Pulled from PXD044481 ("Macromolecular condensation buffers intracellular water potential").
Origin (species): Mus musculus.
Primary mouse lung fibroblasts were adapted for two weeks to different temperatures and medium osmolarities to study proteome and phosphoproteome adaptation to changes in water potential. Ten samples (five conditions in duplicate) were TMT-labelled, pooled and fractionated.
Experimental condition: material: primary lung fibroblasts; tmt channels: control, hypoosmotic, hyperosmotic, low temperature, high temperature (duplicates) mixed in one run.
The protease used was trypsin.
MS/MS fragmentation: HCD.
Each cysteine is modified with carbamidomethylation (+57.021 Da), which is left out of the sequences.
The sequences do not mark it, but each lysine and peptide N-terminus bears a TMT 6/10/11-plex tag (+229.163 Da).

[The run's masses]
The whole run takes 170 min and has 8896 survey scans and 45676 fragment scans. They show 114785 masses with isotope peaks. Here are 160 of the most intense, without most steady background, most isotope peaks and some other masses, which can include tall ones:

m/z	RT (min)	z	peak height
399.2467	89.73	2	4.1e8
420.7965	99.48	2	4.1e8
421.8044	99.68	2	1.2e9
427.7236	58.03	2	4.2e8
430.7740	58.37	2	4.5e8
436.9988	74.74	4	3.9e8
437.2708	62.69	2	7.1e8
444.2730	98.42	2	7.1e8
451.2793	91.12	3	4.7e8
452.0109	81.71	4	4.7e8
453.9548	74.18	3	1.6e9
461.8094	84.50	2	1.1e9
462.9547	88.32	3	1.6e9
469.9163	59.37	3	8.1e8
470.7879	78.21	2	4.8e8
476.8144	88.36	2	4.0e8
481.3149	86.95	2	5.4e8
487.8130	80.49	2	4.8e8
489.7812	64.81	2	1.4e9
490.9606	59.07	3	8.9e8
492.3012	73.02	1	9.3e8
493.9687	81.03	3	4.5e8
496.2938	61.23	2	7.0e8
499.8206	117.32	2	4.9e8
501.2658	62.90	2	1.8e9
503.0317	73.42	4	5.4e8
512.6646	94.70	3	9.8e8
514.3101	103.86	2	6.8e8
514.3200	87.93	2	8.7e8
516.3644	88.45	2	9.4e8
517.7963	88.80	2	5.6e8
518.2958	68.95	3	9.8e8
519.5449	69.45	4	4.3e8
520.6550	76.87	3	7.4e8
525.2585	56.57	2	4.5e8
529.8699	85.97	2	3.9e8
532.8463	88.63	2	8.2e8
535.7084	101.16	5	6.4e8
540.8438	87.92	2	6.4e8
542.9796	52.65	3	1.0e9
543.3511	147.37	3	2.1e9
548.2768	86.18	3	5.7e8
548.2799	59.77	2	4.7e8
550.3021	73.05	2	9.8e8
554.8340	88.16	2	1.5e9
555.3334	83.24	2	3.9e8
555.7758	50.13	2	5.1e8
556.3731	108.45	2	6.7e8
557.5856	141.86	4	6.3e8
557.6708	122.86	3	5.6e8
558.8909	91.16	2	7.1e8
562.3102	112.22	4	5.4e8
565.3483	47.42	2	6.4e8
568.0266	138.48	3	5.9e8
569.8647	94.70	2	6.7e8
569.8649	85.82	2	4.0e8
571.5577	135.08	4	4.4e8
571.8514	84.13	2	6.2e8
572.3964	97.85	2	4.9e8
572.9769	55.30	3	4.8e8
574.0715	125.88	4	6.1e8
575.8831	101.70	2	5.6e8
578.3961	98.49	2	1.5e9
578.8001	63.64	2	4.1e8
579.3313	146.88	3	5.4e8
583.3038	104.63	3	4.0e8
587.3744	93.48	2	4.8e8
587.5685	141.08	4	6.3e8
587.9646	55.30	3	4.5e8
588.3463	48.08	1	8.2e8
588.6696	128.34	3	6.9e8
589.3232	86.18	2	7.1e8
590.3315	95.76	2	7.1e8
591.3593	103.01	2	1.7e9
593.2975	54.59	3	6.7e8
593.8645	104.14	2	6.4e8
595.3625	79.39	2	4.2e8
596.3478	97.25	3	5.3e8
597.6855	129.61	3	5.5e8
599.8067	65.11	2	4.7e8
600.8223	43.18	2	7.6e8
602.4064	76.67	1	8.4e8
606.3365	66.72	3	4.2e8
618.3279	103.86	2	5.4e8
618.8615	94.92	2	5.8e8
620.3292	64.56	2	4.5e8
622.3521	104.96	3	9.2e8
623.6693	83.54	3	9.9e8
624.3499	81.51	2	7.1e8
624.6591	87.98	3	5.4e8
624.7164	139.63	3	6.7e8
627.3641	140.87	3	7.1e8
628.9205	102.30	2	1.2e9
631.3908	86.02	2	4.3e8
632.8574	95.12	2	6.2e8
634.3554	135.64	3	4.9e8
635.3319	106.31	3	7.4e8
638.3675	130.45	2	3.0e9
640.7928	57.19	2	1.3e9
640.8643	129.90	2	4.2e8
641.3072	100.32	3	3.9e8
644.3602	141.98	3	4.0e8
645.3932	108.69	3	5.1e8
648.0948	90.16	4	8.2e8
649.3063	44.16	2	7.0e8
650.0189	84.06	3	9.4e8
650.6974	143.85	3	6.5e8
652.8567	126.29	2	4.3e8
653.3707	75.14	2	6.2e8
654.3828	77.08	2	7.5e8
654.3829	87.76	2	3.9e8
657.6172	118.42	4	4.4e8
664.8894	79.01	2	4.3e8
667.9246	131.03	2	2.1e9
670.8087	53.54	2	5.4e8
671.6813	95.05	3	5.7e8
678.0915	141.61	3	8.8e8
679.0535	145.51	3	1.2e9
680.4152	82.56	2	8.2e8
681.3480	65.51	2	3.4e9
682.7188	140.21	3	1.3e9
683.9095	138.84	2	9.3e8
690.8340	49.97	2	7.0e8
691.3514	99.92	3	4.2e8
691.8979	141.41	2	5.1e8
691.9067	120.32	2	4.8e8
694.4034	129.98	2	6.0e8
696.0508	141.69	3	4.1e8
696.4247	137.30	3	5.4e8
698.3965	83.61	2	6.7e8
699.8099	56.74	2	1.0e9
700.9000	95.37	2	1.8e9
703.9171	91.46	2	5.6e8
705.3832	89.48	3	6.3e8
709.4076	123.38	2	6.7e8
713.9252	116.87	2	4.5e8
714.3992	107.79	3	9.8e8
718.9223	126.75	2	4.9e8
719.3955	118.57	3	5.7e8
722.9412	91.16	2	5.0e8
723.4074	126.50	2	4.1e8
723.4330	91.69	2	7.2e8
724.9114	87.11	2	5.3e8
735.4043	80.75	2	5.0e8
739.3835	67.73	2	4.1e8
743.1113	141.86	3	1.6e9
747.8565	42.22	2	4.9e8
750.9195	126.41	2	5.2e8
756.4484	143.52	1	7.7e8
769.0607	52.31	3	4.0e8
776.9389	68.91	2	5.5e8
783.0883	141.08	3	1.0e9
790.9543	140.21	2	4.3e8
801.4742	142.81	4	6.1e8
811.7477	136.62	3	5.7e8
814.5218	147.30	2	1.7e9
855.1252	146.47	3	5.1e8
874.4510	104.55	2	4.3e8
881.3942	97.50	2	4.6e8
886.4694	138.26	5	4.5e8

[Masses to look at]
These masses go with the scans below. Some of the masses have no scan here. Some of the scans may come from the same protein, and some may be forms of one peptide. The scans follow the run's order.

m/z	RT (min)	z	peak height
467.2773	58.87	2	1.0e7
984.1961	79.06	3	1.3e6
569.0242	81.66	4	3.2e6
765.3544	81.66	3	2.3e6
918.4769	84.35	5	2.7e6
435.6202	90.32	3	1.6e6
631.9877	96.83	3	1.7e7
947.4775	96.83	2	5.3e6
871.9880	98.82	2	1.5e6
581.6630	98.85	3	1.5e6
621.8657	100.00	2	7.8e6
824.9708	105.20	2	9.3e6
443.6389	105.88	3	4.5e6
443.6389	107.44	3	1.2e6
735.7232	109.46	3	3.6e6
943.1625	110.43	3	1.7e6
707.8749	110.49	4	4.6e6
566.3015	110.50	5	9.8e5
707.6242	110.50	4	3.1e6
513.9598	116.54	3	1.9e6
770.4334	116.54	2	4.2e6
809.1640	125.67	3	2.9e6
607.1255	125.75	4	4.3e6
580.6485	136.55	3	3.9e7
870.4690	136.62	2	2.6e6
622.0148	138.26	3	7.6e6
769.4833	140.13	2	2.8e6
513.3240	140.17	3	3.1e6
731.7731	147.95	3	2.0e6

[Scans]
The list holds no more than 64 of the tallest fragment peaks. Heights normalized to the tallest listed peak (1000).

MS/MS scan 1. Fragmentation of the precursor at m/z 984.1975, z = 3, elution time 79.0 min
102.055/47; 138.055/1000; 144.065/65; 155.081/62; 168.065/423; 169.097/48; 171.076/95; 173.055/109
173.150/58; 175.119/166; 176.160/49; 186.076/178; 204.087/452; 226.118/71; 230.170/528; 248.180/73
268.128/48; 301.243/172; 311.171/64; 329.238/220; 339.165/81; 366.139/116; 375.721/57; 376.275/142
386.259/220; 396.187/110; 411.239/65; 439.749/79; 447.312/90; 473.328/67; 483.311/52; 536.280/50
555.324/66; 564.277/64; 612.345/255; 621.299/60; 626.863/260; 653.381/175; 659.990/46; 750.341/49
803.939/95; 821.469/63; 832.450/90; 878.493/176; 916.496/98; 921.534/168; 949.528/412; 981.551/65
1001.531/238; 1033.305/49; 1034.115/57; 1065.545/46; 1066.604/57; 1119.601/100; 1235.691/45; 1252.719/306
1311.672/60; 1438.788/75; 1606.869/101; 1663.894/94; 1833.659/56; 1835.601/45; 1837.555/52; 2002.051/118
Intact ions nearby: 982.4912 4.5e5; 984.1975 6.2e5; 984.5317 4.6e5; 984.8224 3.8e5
Peak labels:
  102.055 immonium E
  155.081 internal-GP
  169.097 internal-PA
  171.076 internal-P[+15.9949]G
  175.119 y1
  226.118 internal-GPA
  230.170 cleaved tag
  268.128 internal-GPP[+15.9949]
  301.243 a1
  329.238 b1
  339.165 internal-P[+15.9949]GPA
  386.259 b2
  396.187 internal-P[+15.9949]GPAG
  483.311 b3
  555.324 y5
  612.345 y6
  626.863 y10²⁺
  653.381 b5
  803.939 y14²⁺
  821.469 b7
  832.450 y15²⁺
  878.493 b8
  916.496 y17²⁺
  921.534 a9
  949.528 b9
  1001.531 y19²⁺
  1119.601 b11
  1235.691 y10-NH3
  1252.719 y10
  1311.672 y27²⁺
  1438.788 y12
  1606.869 y14
  1663.894 y15
  2002.051 y19
Matches: {"VGPP[+15.9949]GPAGAP[+15.9949]GPAGPAGEPGKEGPP[+15.9949]GLR": "medium, 70%"}
Protein: Collagen alpha-2(V) chain (Col5a2, Q3U962), if the peptide is right

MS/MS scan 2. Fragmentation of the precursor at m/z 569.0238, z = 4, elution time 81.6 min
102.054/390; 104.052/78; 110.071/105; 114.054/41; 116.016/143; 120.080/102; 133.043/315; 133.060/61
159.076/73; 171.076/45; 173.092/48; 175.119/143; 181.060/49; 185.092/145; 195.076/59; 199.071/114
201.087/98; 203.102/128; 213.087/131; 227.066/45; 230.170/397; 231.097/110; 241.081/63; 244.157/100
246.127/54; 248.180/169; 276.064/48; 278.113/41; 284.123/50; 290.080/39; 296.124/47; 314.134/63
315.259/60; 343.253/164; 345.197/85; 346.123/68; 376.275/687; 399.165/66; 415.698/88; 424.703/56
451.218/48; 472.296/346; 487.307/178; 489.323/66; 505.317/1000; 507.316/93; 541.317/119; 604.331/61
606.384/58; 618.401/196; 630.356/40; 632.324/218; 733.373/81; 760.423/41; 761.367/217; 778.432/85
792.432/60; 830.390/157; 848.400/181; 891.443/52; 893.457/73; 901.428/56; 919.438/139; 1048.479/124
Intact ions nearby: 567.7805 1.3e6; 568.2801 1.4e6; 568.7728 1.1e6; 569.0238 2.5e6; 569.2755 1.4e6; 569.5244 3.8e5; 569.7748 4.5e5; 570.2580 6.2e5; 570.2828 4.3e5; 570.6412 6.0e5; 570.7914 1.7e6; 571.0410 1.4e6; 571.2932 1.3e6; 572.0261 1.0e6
Peak labels:
  102.054 immonium E
  133.043 immonium C(cam)
  159.076 internal-SA
  173.092 internal-AE-CO
  185.092 internal-TT-H2O
  201.087 internal-AE
  203.102 internal-TT
  213.087 internal-ET-H2O
  230.170 cleaved tag
  231.097 internal-ET
  244.157 y2-H2O²⁺
  276.064 internal-DC
  290.080 internal-EC
  315.259 a1
  343.253 b1
  346.123 internal-TED
  376.275 y1
  472.296 b2
  487.307 y2-H2O
  505.317 y2
  604.331 a3
  618.401 y3
  632.324 b3
  733.373 a4
  760.423 y4-H2O
  761.367 b4
  778.432 y4
  830.390 b5-H2O
  848.400 b5
  891.443 a6
  893.457 y5
  901.428 b6-H2O
  919.438 b6
  1048.479 b7
Matches: {"IECESAETTEDCIEK via the M+1 peak": "high, 99%"}
Protein: Serotransferrin (Tf, Q921I1)

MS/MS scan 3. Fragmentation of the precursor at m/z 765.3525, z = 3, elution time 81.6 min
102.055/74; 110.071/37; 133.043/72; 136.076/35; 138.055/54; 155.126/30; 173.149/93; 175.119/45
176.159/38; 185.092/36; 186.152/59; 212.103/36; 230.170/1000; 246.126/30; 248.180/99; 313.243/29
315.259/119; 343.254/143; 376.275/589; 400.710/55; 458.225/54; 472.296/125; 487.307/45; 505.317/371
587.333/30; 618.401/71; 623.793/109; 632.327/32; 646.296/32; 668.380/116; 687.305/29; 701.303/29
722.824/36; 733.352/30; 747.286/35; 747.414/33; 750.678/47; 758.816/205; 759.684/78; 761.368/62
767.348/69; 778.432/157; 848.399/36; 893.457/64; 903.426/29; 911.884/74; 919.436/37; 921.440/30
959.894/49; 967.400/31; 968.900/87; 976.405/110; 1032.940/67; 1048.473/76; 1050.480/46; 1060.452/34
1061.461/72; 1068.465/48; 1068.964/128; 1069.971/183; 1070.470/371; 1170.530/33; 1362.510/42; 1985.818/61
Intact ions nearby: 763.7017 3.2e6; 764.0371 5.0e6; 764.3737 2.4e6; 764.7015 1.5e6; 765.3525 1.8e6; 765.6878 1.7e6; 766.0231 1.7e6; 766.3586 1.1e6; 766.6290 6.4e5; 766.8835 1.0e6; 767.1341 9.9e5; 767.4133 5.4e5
Peak labels:
  102.055 immonium E
  133.043 immonium C(cam)
  230.170 cleaved tag
  315.259 a1
  343.254 b1
  376.275 y1
  472.296 b2
  487.307 y2-H2O
  505.317 y2
  618.401 y3
  623.793 y8²⁺
  632.327 b3
  759.684 precursor-NH3³⁺
  761.368 b4
  767.348 y11²⁺
  778.432 y4
  848.399 b5
  893.457 y5
  911.884 y13²⁺
  919.436 b6
  967.400 y14-H2O²⁺
  976.405 y14²⁺
  1048.473 b7
Matches: {"IECESAETTEDCIEK plus a sodium ion in place of a proton (+21.982 Da), site not determined": "fairly high, 90%"}
Protein: Serotransferrin (Tf, Q921I1)

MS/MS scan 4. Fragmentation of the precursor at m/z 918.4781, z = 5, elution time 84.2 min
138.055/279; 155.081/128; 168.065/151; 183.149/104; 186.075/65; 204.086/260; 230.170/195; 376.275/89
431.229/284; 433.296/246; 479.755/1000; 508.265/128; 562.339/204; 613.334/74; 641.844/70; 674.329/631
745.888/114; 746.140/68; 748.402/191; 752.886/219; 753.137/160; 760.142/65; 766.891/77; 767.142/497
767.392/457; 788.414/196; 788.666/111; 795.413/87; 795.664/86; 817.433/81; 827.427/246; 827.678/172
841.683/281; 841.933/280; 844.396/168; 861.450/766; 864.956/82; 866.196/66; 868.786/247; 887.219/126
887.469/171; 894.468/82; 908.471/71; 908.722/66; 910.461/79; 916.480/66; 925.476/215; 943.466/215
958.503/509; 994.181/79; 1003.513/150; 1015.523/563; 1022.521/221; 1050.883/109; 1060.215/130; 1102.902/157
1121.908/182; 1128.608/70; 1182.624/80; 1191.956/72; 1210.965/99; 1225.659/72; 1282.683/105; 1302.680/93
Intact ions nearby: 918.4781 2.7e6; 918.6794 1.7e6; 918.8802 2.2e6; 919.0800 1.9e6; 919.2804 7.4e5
Peak labels:
  155.081 internal-GP
  230.170 cleaved tag
  376.275 y1
  431.229 y6²⁺
  433.296 y2
  479.755 y7²⁺
  508.265 y8²⁺
  562.339 y3
  613.334 y10²⁺
  641.844 y11²⁺
  674.329 b5
  748.402 y5
  844.396 b7
  861.450 y6
  943.466 b8
  958.503 y7
  1003.513 b24³⁺
  1015.523 y8
  1022.521 b25³⁺
  1060.215 b26³⁺
  1102.902 b27³⁺
  1121.908 b28³⁺
  1128.608 y9
  1191.956 b30³⁺
  1210.965 b31³⁺
  1225.659 y10
  1282.683 y11
Matches: {"GQSGDP[+15.9949]GVP[+15.9949]GFKGEAGP[+15.9949]KGEP[+15.9949]GP[+15.9949]HGIQGPIGPP[+15.9949]GEEGK": "very low, 30%"}
Protein: Collagen alpha-2(V) chain (Col5a2, Q3U962), if the peptide is right

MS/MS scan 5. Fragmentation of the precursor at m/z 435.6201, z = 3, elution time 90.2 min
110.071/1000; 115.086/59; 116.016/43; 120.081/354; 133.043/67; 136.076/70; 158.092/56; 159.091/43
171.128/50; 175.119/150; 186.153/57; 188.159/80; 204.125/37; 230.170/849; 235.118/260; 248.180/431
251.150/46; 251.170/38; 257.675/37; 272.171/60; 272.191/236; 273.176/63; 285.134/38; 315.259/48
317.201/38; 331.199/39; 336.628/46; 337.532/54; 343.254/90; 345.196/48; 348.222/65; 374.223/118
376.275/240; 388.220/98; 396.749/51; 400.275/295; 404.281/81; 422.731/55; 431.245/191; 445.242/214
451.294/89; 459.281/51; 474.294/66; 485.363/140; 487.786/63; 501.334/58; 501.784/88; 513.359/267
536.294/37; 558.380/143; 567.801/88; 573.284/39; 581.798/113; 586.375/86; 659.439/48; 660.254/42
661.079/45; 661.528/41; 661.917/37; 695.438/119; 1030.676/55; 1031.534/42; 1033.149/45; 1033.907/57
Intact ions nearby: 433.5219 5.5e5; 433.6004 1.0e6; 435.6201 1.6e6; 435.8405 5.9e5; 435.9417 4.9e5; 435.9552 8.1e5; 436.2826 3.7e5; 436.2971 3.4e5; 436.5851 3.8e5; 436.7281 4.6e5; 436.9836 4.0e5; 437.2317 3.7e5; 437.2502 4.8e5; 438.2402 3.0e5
Peak labels:
  136.076 immonium Y
  158.092 y1-NH3
  175.119 y1
  230.170 cleaved tag
  315.259 a1
  343.254 b1
  348.222 y3²⁺
  396.749 y4²⁺
  400.275 b2
  485.363 a3
  513.359 b3
  695.438 y3
Matches: {"LGLPYKR": "low, 60%"}
Protein: RNA exonuclease 1 homolog (Rexo1, Q7TT28), if the peptide is right

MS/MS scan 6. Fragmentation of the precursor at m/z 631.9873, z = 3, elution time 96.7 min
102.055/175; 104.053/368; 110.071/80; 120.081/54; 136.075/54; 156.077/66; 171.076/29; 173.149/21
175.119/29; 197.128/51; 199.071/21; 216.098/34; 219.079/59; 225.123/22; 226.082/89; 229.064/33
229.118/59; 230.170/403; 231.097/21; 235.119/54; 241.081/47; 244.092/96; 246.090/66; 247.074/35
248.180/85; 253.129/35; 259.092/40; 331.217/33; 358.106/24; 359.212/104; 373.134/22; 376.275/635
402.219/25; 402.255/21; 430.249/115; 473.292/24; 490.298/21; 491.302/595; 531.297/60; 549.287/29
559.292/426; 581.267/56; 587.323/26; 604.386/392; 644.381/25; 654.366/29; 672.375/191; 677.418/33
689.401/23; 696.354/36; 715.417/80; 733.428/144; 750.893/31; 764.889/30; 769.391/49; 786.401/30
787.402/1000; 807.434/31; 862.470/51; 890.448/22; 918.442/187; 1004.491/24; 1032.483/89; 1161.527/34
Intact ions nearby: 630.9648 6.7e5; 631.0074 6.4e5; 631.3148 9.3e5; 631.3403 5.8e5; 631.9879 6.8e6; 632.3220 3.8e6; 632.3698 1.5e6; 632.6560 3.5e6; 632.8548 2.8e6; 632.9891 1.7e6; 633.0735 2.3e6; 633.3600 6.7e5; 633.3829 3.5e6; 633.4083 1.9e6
Peak labels:
  102.055 immonium E
  104.053 immonium M
  216.098 internal-NE-CO
  219.079 internal-DM-CO
  226.082 internal-NE-H2O
  229.118 internal-LD
  230.170 cleaved tag
  231.097 internal-EE-CO
  241.081 internal-EE-H2O
  244.092 internal-NE
  246.090 internal-MN
  247.074 internal-DM
  259.092 internal-EE
  331.217 a1
  359.212 b1
  373.134 internal-NEE
  376.275 y1
  402.255 a2
  430.249 b2
  473.292 y2-H2O
  491.302 y2
  531.297 a3
  559.292 b3
  604.386 y3
  644.381 a4
  654.366 b4-H2O
  672.375 b4
  715.417 y4-H2O
  733.428 y4
  769.391 b5-H2O
  787.402 b5
  862.470 y5
  890.448 a6
  918.442 b6
  1004.491 a7
  1032.483 b7
  1161.527 b8
Matches: {"EAELDMNEELDK": "high, 99%"}
Protein: Platelet-activating factor acetylhydrolase IB subunit beta (Pafah1b1, P63005)

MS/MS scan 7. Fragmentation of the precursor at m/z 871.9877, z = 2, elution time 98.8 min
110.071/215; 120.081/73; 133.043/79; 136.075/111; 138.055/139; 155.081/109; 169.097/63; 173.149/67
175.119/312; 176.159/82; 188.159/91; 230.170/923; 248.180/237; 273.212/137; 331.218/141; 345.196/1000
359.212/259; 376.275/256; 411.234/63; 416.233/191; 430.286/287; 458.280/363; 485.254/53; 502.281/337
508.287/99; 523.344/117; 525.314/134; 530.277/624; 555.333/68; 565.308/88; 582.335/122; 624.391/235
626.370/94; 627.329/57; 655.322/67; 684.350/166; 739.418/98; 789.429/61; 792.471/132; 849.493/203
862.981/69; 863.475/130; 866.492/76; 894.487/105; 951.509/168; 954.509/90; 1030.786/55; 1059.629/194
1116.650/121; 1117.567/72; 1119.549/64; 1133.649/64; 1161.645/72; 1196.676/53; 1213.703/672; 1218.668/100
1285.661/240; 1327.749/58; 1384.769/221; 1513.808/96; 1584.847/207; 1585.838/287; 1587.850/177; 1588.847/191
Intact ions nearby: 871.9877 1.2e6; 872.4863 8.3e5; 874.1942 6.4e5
Peak labels:
  155.081 internal-PG
  175.119 y1
  230.170 cleaved tag
  331.218 a1
  359.212 b1
  411.234 y4-NH3
  416.233 b2
  502.281 a3
  508.287 y5-NH3
  525.314 y5
  530.277 b3
  565.308 y6-NH3
  582.335 y6
  627.329 b4
  684.350 b5
  792.471 y8
  849.493 y9
  862.981 precursor-H2O²⁺
  863.475 precursor-NH3²⁺
  866.492 a7
  894.487 b7
  951.509 b8
  1059.629 y11
  1116.650 y12
  1133.649 a10
  1161.645 b10
  1196.676 y13-NH3
  1213.703 y13
  1218.668 b11
  1327.749 y14
  1384.769 y15
Matches: {"EGNPGPLGPIGPPGVR": "high, 99%"}
Protein: Collagen alpha-2(V) chain (Col5a2, Q3U962)

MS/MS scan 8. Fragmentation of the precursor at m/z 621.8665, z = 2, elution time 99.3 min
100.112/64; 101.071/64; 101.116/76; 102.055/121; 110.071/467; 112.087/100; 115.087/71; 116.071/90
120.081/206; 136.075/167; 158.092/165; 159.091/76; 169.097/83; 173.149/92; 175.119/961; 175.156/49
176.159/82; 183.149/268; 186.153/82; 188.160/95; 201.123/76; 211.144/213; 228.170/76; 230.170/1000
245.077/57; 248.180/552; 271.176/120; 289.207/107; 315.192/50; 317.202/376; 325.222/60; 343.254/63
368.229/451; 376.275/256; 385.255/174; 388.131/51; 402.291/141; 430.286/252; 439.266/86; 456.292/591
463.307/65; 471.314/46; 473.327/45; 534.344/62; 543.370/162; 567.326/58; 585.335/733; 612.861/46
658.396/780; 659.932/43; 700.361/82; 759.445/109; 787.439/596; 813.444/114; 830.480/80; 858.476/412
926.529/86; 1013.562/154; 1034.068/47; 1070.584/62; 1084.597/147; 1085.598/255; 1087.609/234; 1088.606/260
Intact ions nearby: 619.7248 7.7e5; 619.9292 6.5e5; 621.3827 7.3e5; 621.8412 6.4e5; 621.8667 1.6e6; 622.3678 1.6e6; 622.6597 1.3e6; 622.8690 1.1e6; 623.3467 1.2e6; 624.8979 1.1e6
Peak labels:
  102.055 immonium E
  112.087 immonium R-NH3
  158.092 y1-NH3
  169.097 internal-AP
  175.119 y1
  183.149 internal-PL-CO
  211.144 internal-PL
  230.170 cleaved tag
  245.077 internal-DE
  271.176 y2-NH3
  289.207 a1
  317.202 b1
  368.229 y3-NH3
  385.255 y3
  402.291 a2
  430.286 b2
  439.266 y4-NH3
  456.292 y4
  543.370 b3
  567.326 y5-H2O
  585.335 y5
  612.861 precursor-H2O²⁺
  658.396 b4
  700.361 y6
  759.445 a5
  787.439 b5
  813.444 y7
  830.480 a6
  858.476 b6
  926.529 y8
Matches: {"SILDEAPLR": "high, 99%"}
Protein: Rab GTPase-binding effector protein 2 (Rabep2, Q91WG2)

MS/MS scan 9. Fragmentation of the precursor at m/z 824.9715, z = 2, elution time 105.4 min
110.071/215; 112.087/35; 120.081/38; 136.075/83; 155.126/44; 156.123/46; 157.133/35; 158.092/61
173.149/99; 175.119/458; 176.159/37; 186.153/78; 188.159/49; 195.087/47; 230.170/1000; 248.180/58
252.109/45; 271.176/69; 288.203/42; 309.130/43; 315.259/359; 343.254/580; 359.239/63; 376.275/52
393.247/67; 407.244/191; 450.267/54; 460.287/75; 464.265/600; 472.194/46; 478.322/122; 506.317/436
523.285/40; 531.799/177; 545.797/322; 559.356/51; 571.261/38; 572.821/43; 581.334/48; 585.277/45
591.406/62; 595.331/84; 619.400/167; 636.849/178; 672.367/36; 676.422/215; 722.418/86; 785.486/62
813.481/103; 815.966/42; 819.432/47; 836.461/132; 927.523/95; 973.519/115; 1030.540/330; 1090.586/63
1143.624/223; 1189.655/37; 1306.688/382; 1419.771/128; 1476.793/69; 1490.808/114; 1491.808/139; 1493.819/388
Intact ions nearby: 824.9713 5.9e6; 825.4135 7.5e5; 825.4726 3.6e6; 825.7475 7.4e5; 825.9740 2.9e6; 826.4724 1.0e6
Peak labels:
  110.071 immonium H
  112.087 immonium R-NH3
  136.075 immonium Y
  158.092 y1-NH3
  175.119 y1
  195.087 internal-GH
  230.170 cleaved tag
  252.109 internal-HN
  271.176 y2-NH3
  288.203 y2
  309.130 internal-GHN
  315.259 a1
  343.254 b1
  359.239 y3
  460.287 y4
  464.265 b6²⁺
  472.194 internal-GHNY
  478.322 a2
  506.317 b2
  545.797 b7²⁺
  559.356 y5
  591.406 a3
  595.331 b8²⁺
  619.400 b3
  636.849 b9-H2O²⁺
  672.367 b10-H2O²⁺
  676.422 b4
  722.418 y6
  785.486 a5
  813.481 b5
  815.966 precursor-H2O²⁺
  819.432 y7-NH3
  836.461 y7
  927.523 b6
  973.519 y8
  1030.540 y9
  1090.586 b7
  1143.624 y10
  1189.655 b8
  1306.688 y11
Matches: {"LYLGHNYVTAIR": "high, 99%"}
Protein: Serotransferrin (Tf, Q921I1)

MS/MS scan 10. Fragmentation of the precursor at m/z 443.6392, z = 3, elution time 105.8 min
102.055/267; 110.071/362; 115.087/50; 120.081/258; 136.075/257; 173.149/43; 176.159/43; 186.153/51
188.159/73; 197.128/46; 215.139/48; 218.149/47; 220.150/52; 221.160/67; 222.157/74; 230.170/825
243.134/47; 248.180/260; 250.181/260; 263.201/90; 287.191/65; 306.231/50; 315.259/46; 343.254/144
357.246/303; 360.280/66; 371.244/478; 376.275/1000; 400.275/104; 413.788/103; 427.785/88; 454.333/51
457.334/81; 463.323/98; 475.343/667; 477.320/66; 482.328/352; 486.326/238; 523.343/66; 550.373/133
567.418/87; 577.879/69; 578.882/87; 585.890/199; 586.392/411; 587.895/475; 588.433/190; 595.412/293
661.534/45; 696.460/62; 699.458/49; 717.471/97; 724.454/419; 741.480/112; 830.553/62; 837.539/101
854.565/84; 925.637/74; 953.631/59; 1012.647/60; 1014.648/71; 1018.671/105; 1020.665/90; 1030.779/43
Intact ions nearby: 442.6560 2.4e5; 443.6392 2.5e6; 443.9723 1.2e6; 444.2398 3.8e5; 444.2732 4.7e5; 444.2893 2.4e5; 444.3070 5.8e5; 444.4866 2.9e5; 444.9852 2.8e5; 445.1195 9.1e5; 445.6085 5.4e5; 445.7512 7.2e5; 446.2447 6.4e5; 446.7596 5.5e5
Peak labels:
  102.055 immonium E
  215.139 internal-IE-CO
  230.170 cleaved tag
  243.134 internal-IE
  250.181 b2²⁺
  315.259 a1
  343.254 b1
  371.244 b4²⁺
  376.275 y1
  427.785 b5²⁺
  457.334 y2-H2O
  475.343 y2
  477.320 b6²⁺
  482.328 b2-NH3
  588.433 y3
  595.412 b3-NH3
  699.458 y4-H2O
  717.471 y4
  724.454 b4-NH3
  741.480 b4
  830.553 y5
  837.539 b5-NH3
  854.565 b5
  925.637 a6
  953.631 b6
Matches: {"LRIEIVK": "high, 99%"}
Protein: Rab GTPase-binding effector protein 2 (Rabep2, Q91WG2)

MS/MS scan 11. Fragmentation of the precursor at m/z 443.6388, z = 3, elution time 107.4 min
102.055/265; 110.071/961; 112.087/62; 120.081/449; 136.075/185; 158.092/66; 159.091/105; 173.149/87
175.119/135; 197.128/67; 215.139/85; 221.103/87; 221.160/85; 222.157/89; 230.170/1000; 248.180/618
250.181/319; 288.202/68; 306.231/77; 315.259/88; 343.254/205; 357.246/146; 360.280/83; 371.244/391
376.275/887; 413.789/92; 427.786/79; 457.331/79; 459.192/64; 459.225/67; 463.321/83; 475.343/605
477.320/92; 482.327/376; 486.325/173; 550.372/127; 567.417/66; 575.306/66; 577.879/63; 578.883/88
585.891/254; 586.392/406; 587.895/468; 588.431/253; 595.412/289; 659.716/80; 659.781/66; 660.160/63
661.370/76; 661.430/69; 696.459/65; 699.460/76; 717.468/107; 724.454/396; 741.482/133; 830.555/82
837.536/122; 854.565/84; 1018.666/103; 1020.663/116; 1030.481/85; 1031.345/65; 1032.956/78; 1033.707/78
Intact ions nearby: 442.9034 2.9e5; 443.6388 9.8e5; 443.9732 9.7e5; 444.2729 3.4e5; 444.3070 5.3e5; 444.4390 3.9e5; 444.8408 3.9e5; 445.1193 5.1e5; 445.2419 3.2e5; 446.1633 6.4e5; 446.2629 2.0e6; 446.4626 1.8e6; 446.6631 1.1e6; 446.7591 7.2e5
The same precursor as scan 10, but 2 min later. Recurring here: that scan's b5, b5²⁺, b6²⁺, y1, y2, y3, y4 and y5.
Peak labels:
  102.055 immonium E
  112.087 immonium R-NH3
  230.170 cleaved tag
  250.181 b2²⁺
  315.259 a1
  343.254 b1
  371.244 b4²⁺
  376.275 y1
  427.786 b5²⁺
  457.331 y2-H2O
  475.343 y2
  477.320 b6²⁺
  482.327 b2-NH3
  588.431 y3
  595.412 b3-NH3
  699.460 y4-H2O
  717.468 y4
  724.454 b4-NH3
  741.482 b4
  830.555 y5
  837.536 b5-NH3
  854.565 b5
Matches: {"LRIEIVK": "high, 99%"}
Protein: Rab GTPase-binding effector protein 2 (Rabep2, Q91WG2)

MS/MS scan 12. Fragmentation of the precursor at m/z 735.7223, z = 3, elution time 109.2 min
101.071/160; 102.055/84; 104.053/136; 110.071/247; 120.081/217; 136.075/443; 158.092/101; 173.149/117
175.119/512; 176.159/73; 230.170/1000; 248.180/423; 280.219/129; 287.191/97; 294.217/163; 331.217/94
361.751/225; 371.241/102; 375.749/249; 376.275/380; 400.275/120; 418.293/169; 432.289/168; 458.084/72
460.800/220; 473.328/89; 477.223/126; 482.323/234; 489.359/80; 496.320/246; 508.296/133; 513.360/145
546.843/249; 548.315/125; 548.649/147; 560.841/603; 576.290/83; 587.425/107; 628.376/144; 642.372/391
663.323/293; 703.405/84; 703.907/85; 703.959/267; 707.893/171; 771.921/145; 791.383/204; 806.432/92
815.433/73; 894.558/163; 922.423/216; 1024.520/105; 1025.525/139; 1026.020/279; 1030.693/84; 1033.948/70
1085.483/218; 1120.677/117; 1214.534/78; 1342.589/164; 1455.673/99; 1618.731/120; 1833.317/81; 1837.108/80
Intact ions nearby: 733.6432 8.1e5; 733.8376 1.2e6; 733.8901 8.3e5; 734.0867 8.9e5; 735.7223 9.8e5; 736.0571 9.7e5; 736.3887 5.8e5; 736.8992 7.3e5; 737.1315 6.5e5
Peak labels:
  101.071 immonium Q
  102.055 immonium E
  104.053 immonium M
  136.075 immonium Y
  158.092 y1-NH3
  175.119 y1
  230.170 cleaved tag
  294.217 b1²⁺
  375.749 b2²⁺
  432.289 b3²⁺
  460.800 b4²⁺
  477.223 y4
  496.320 b5²⁺
  560.841 b6²⁺
  576.290 y5
  587.425 b1
  642.372 b7²⁺
  663.323 y6
  707.893 b8²⁺
  771.921 b9²⁺
  791.383 y7
  806.432 b10-H2O²⁺
  815.433 b10²⁺
  922.423 y8
  1085.483 y9
  1120.677 b6
  1214.534 y10
  1342.589 y12
  1455.673 y13
  1618.731 y14
Matches: {"KYLGAEYMQSVGNMR": "high, 99%"}
Protein: Serotransferrin (Tf, Q921I1)

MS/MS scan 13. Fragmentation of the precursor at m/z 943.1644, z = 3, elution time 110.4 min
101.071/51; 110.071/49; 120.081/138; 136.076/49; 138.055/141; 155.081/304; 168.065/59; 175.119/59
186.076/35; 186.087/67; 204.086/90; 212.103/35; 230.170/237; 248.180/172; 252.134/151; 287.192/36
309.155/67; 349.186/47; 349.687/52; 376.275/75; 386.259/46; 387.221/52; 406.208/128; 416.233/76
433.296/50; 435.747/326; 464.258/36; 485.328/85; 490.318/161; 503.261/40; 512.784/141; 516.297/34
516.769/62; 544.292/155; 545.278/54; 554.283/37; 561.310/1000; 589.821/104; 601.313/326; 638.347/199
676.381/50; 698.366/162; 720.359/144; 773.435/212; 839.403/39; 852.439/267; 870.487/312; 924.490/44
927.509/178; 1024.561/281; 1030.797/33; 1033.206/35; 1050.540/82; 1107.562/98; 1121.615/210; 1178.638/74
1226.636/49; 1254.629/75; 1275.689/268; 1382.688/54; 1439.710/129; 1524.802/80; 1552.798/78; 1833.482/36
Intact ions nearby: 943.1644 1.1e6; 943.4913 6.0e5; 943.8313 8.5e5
Peak labels:
  101.071 immonium Q
  120.081 immonium F
  155.081 internal-GP
  186.087 internal-QG
  230.170 cleaved tag
  252.134 internal-GPP
  287.192 b1
  309.155 internal-GPPG
  349.186 internal-PPGP
  376.275 y1
  387.221 y6²⁺
  406.208 internal-PGPPG
  416.233 b2
  433.296 y2
  435.747 y7²⁺
  464.258 y8²⁺
  490.318 y3
  503.261 internal-PGPPGP
  512.784 y9²⁺
  516.297 a3
  544.292 b3
  561.310 y10²⁺
  589.821 y11²⁺
  601.313 b4
  638.347 y12²⁺
  676.381 y5
  698.366 b5
  773.435 y6
  852.439 b7
  870.487 y7
  927.509 y8
  1024.561 y9
  1050.540 b9
  1107.562 b10
  1121.615 y10
  1178.638 y11
  1226.636 a11
  1254.629 b11
  1275.689 y12
  1382.688 b12
  1439.710 b13
  1524.802 a14
  1552.798 b14
Matches: {"GEQGPPGPTGFQGLPGPPGPPGEGGK": "high, 99%"}
Protein: Collagen alpha-2(V) chain (Col5a2, Q3U962)

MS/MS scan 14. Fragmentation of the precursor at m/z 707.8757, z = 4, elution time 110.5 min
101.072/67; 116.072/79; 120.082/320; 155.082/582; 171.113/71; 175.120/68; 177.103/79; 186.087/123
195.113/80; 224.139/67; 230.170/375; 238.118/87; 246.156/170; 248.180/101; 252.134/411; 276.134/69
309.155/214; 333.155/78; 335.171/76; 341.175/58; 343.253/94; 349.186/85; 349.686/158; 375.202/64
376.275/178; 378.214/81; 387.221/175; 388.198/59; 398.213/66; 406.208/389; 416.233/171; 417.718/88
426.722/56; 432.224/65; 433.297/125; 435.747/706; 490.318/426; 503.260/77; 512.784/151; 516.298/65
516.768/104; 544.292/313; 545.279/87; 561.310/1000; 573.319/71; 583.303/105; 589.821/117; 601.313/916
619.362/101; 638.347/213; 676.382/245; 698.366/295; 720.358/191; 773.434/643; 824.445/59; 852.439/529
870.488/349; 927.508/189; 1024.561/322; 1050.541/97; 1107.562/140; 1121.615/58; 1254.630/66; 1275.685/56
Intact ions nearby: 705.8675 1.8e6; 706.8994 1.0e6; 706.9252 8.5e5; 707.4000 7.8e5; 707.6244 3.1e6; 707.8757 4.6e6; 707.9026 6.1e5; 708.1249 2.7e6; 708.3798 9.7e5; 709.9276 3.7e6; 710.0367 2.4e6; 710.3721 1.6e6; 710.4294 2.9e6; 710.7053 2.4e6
Peak labels:
  101.072 immonium Q
  120.082 immonium F
  155.082 internal-GP
  171.113 internal-GL
  186.087 internal-QG
  195.113 internal-PP
  230.170 cleaved tag
  252.134 internal-GPP
  276.134 internal-FQ
  309.155 internal-GPPG
  333.155 internal-GFQ
  349.186 internal-PPGP
  376.275 y1
  378.214 y6-H2O²⁺
  387.221 y6²⁺
  406.208 internal-PGPPG
  416.233 b2
  433.297 y2
  435.747 y7²⁺
  490.318 y3
  503.260 internal-PGPPGP
  512.784 y9²⁺
  516.298 a3
  544.292 b3
  561.310 y10²⁺
  573.319 a4
  583.303 b4-H2O
  589.821 y11²⁺
  601.313 b4
  619.362 y4
  638.347 y12²⁺
  676.382 y5
  698.366 b5
  773.434 y6
  824.445 a7
  852.439 b7
  870.488 y7
  927.508 y8
  1024.561 y9
  1050.541 b9
  1107.562 b10
  1121.615 y10
  1254.630 b11
  1275.685 y12
Matches: {"GEQGPPGPTGFQGLPGPPGPPGEGGK via the M+1 peak": "high, 99%"}
Protein: Collagen alpha-2(V) chain (Col5a2, Q3U962)

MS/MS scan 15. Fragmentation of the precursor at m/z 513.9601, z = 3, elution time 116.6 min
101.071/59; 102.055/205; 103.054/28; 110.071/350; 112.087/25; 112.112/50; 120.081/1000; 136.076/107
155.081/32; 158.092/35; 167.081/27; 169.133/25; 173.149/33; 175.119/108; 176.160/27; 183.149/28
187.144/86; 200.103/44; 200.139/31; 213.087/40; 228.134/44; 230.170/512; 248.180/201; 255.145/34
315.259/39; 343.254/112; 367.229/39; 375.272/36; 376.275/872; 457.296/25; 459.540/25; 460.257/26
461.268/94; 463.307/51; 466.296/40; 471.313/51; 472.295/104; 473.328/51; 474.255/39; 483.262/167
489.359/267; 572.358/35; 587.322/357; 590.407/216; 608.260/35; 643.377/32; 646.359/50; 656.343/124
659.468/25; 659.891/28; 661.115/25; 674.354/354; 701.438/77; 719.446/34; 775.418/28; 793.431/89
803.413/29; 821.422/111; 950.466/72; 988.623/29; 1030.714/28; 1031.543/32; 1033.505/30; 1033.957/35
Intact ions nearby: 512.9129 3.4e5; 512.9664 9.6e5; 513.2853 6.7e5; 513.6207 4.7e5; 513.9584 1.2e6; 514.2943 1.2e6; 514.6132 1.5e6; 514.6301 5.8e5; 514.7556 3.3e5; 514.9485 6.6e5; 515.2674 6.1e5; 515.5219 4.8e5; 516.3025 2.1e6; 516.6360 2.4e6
Peak labels:
  102.055 immonium E
  120.081 immonium F
  230.170 cleaved tag
  315.259 a1
  343.254 b1
  376.275 y1
  472.295 b2
  489.359 y2
  587.322 b3
  590.407 y3
  646.359 a4
  656.343 b4-H2O
  674.354 b4
  701.438 y4-H2O
  719.446 y4
  793.431 a5
  803.413 b5-H2O
  821.422 b5
  950.466 b6
  1033.505 b7-H2O
Matches: {"LEDSFETLK": "high, 99%"}
Protein: Transmembrane and coiled-coil domains protein 1 (Tmcc1, Q69ZZ6)

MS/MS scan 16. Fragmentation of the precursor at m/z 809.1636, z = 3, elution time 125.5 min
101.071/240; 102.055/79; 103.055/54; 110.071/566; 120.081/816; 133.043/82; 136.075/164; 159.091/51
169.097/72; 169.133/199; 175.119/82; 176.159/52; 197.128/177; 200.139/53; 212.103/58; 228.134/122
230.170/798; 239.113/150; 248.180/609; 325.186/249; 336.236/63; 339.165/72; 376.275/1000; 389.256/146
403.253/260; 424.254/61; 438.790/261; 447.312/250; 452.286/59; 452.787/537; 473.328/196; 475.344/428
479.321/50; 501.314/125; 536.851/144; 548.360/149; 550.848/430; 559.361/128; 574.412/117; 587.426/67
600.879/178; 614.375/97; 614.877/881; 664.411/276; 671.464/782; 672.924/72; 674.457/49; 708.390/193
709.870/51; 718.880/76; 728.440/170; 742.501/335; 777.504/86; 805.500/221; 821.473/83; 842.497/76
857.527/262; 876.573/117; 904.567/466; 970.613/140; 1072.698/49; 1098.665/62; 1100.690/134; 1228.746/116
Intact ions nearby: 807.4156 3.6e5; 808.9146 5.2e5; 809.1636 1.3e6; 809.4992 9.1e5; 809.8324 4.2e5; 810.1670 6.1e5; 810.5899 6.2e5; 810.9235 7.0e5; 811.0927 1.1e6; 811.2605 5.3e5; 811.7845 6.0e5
Peak labels:
  101.071 immonium Q
  169.097 internal-AP
  169.133 internal-VP-CO
  197.128 internal-VP
  200.139 internal-VQ-CO
  228.134 internal-VQ
  230.170 cleaved tag
  325.186 internal-PVQ
  336.236 y4²⁺
  376.275 y1
  403.253 b3²⁺
  424.254 internal-VPVQ
  452.787 b4²⁺
  475.344 y2
  501.314 b5²⁺
  550.848 b6²⁺
  574.412 y3
  587.426 b1
  614.877 b7²⁺
  664.411 b8²⁺
  671.464 y4
  674.457 b2
  728.440 b9²⁺
  742.501 y5
  777.504 a3
  805.500 b3
  842.497 b11²⁺
  857.527 y6
  876.573 a4
  904.567 b4
  970.613 y7
  1072.698 a6
  1098.665 y8
  1100.690 b6
  1228.746 b7
Matches: {"KSMVPVQVQLDAPVVK": "high, 99%"}
Protein: Regulator of chromosome condensation (Rcc1, Q8VE37)

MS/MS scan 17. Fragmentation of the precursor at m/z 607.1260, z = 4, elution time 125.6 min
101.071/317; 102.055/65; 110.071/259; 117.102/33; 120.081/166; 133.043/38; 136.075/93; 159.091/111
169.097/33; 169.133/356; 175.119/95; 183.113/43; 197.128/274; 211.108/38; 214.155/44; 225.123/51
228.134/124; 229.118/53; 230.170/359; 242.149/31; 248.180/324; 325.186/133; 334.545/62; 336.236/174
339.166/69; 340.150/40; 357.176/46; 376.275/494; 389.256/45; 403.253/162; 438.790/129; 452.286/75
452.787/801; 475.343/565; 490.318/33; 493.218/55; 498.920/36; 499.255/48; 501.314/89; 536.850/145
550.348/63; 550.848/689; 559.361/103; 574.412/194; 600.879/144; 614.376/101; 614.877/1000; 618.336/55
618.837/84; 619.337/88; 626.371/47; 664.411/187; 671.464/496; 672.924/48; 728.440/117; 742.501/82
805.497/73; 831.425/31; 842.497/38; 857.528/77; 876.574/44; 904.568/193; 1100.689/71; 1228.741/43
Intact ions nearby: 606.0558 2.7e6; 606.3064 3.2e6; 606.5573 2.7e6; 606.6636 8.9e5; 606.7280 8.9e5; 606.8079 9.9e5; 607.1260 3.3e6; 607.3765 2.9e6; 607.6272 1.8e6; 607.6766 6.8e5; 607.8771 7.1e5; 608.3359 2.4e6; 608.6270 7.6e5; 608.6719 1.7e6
The same neutral mass as scan 16, in a different charge state and at about the same time. Shared peaks include scan 16's b11²⁺, y1, y2, y3, y4, y4²⁺, y5 and y6.
Peak labels:
  101.071 immonium Q
  169.097 internal-AP
  169.133 internal-VP-CO
  197.128 internal-VP
  214.155 internal-QL-CO
  228.134 internal-VQ
  229.118 internal-LD
  230.170 cleaved tag
  242.149 internal-QL
  325.186 internal-PVQ
  336.236 y4²⁺
  357.176 internal-QLD
  376.275 y1
  403.253 b3²⁺
  452.787 b4²⁺
  475.343 y2
  501.314 b5²⁺
  550.848 b6²⁺
  574.412 y3
  614.877 b7²⁺
  664.411 b8²⁺
  671.464 y4
  728.440 b9²⁺
  742.501 y5
  805.497 b3
  842.497 b11²⁺
  857.528 y6
  876.574 a4
  904.568 b4
  1100.689 b6
  1228.741 b7
Matches: {"KSMVPVQVQLDAPVVK": "high, 99%"}
Protein: Regulator of chromosome condensation (Rcc1, Q8VE37)

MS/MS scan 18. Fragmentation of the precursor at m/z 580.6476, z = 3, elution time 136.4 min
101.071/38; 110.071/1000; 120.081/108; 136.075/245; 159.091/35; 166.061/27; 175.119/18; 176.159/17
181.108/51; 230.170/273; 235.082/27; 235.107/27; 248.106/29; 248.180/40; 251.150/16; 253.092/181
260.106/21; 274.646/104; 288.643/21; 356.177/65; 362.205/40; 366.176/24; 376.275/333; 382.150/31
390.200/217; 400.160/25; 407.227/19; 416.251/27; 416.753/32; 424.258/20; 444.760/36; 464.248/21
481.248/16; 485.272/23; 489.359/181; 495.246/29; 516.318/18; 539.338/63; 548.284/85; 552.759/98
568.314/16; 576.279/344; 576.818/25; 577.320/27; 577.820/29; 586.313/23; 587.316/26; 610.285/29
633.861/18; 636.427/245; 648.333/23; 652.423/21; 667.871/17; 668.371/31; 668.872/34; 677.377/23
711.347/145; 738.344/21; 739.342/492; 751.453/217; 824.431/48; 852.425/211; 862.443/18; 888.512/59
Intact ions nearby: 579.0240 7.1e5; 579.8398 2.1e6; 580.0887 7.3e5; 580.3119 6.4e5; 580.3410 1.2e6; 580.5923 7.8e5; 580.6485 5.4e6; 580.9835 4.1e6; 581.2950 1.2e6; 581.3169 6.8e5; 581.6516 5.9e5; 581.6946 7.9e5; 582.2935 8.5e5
Peak labels:
  110.071 immonium H
  120.081 immonium F
  136.075 immonium Y
  159.091 immonium W
  230.170 cleaved tag
  251.150 internal-IH
  253.092 internal-HD
  362.205 a1
  366.176 internal-IHD
  376.275 y1
  390.200 b1
  400.160 internal-HDF
  444.760 y5²⁺
  489.359 y2
  495.246 b5²⁺
  548.284 a2
  552.759 b6²⁺
  576.279 b2
  636.427 y3
  711.347 a3
  739.342 b3
  751.453 y4
  824.431 a4
  852.425 b4
  888.512 y5
Matches: {"CWYIHDFLK": "high, 99%"}
Protein: Ubiquitin-fold modifier-conjugating enzyme 1 (Ufc1, Q9CR09)

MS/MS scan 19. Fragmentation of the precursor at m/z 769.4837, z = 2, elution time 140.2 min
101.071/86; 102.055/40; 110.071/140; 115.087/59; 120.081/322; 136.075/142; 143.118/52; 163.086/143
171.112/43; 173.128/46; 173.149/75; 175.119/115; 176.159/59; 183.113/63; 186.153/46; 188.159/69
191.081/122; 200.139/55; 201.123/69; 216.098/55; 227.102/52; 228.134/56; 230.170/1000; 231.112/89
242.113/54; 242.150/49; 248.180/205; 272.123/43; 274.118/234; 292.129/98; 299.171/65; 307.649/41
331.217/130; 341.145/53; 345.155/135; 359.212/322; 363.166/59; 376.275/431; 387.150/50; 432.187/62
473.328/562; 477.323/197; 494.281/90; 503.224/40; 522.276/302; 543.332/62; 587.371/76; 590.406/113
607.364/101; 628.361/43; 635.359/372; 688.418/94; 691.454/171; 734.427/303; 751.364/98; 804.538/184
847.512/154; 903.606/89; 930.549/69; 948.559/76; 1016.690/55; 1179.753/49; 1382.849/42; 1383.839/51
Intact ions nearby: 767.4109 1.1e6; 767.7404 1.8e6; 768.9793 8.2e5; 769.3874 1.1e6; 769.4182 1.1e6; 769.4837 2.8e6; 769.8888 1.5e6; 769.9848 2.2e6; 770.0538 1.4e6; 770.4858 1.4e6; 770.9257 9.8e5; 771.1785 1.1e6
Peak labels:
  102.055 immonium E
  136.075 immonium Y
  230.170 cleaved tag
  331.217 a1
  359.212 b1
  376.275 y1
  477.323 y2
  494.281 a2
  522.276 b2
  590.406 y3
  607.364 a3
  635.359 b3
  691.454 y4
  734.427 b4
  804.538 y5
  847.512 b5
  903.606 y6
  930.549 b6-H2O
  948.559 b6
  1016.690 y7
  1179.753 y8
Matches: {"EYLVLTLTK": "high, 99%"}
Protein: Phosphatidylinositol 3,4,5-trisphosphate 3-phosphatase and dual-specificity protein phosphatase PTEN (Pten, O08586)

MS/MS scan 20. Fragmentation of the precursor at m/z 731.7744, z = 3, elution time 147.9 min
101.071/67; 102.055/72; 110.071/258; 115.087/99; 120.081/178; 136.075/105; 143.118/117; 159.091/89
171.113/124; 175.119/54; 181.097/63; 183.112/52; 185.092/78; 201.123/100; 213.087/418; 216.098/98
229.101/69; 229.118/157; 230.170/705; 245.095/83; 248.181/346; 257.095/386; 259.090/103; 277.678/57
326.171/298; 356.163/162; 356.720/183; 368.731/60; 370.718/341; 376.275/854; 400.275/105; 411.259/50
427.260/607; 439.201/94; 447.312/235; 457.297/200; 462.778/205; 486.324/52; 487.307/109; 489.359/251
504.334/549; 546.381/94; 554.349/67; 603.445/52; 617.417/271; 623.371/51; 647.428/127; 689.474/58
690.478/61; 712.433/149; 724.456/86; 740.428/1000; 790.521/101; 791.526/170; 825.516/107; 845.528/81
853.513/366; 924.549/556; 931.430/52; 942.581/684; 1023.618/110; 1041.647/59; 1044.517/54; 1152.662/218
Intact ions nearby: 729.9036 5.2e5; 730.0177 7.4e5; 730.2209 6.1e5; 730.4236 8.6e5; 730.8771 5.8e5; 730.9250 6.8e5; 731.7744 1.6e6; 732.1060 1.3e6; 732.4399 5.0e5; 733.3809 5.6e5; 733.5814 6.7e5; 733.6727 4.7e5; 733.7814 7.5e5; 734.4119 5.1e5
Peak labels:
  101.071 immonium Q
  102.055 immonium E
  143.118 internal-LG-CO
  159.091 immonium W
  171.113 internal-LG
  185.092 internal-PD-CO
  201.123 internal-VE-CO
  213.087 internal-PD
  229.118 internal-VE
  230.170 cleaved tag
  326.171 internal-EVP
  376.275 y1
  400.275 b2
  457.297 b3
  486.324 y2-H2O
  487.307 y2-NH3
  504.334 y2
  554.349 b4
  617.417 y3
  712.433 a5
  740.428 b5
  825.516 a6
  845.528 y5
  853.513 b6
  924.549 b7
  942.581 y6
  1023.618 b8
  1041.647 y7
  1152.662 b9
Matches: {"GLGPWLAVEVPDLIQK": "high, 99%"}
Protein: Ubiquitin-fold modifier-conjugating enzyme 1 (Ufc1, Q9CR09)

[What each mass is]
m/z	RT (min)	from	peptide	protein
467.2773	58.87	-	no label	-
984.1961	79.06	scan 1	VGPP[+15.9949]GPAGAP[+15.9949]GPAGPAGEPGKEGPP[+15.9949]GLR (uncertain)	Col5a2, if the peptide is right
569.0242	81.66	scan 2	IECESAETTEDCIEK via the M+1 peak	Tf
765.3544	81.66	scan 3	IECESAETTEDCIEK, carrying a sodium ion in place of a proton (+21.982 Da) at an undetermined site	Tf
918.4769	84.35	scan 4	GQSGDP[+15.9949]GVP[+15.9949]GFKGEAGP[+15.9949]KGEP[+15.9949]GP[+15.9949]HGIQGPIGPP[+15.9949]GEEGK (only a guess)	Col5a2, if the peptide is right
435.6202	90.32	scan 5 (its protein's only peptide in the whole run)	LGLPYKR (uncertain)	Rexo1, if the peptide is right (rests on one peptide)
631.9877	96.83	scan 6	EAELDMNEELDK	Pafah1b1
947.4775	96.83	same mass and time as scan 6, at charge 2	EAELDMNEELDK	Pafah1b1
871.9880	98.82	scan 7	EGNPGPLGPIGPPGVR	Col5a2
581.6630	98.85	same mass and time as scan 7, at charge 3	EGNPGPLGPIGPPGVR	Col5a2
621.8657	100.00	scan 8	SILDEAPLR	Rabep2
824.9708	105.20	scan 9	LYLGHNYVTAIR	Tf
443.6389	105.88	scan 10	LRIEIVK	Rabep2
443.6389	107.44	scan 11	LRIEIVK	Rabep2
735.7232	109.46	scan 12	KYLGAEYMQSVGNMR	Tf
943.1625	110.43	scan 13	GEQGPPGPTGFQGLPGPPGPPGEGGK	Col5a2
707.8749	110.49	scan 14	GEQGPPGPTGFQGLPGPPGPPGEGGK via the M+1 peak	Col5a2
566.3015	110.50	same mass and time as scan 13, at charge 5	GEQGPPGPTGFQGLPGPPGPPGEGGK	Col5a2
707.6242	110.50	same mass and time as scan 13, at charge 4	GEQGPPGPTGFQGLPGPPGPPGEGGK	Col5a2
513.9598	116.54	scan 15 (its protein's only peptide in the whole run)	LEDSFETLK	Tmcc1 (rests on one peptide)
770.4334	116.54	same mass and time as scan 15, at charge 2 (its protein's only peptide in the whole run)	LEDSFETLK	Tmcc1 (rests on one peptide)
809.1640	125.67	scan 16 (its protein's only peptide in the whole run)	KSMVPVQVQLDAPVVK	Rcc1 (rests on one peptide)
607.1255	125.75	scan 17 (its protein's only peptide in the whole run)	KSMVPVQVQLDAPVVK	Rcc1 (rests on one peptide)
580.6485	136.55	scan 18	CWYIHDFLK	Ufc1
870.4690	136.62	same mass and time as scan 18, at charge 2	CWYIHDFLK	Ufc1
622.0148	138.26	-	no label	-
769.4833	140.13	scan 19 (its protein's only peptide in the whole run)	EYLVLTLTK	Pten (rests on one peptide)
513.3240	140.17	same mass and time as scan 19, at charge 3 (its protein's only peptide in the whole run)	EYLVLTLTK	Pten (rests on one peptide)
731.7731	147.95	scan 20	GLGPWLAVEVPDLIQK	Ufc1

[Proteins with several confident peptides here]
- Scans 2, 3, 9 and 12: 3 peptides of Serotransferrin (Tf, Q921I1). These scans cover residues 332-343, 384-398 and 667-681 of its 697 residues.
- Scans 7, 13 and 14: 2 peptides of Collagen alpha-2(V) chain (Col5a2, Q3U962). These scans cover residues 664-689 and 1185-1200 of its 1497 residues. Scans 1 and 4 may belong here too.
- Scans 8, 10 and 11: 2 peptides of Rab GTPase-binding effector protein 2 (Rabep2, Q91WG2). These scans cover residues 427-433 and 538-546 of its 554 residues.
- Scans 18 and 20: 2 peptides of Ubiquitin-fold modifier-conjugating enzyme 1 (Ufc1, Q9CR09). These scans cover residues 69-77 and 141-156 of its 167 residues.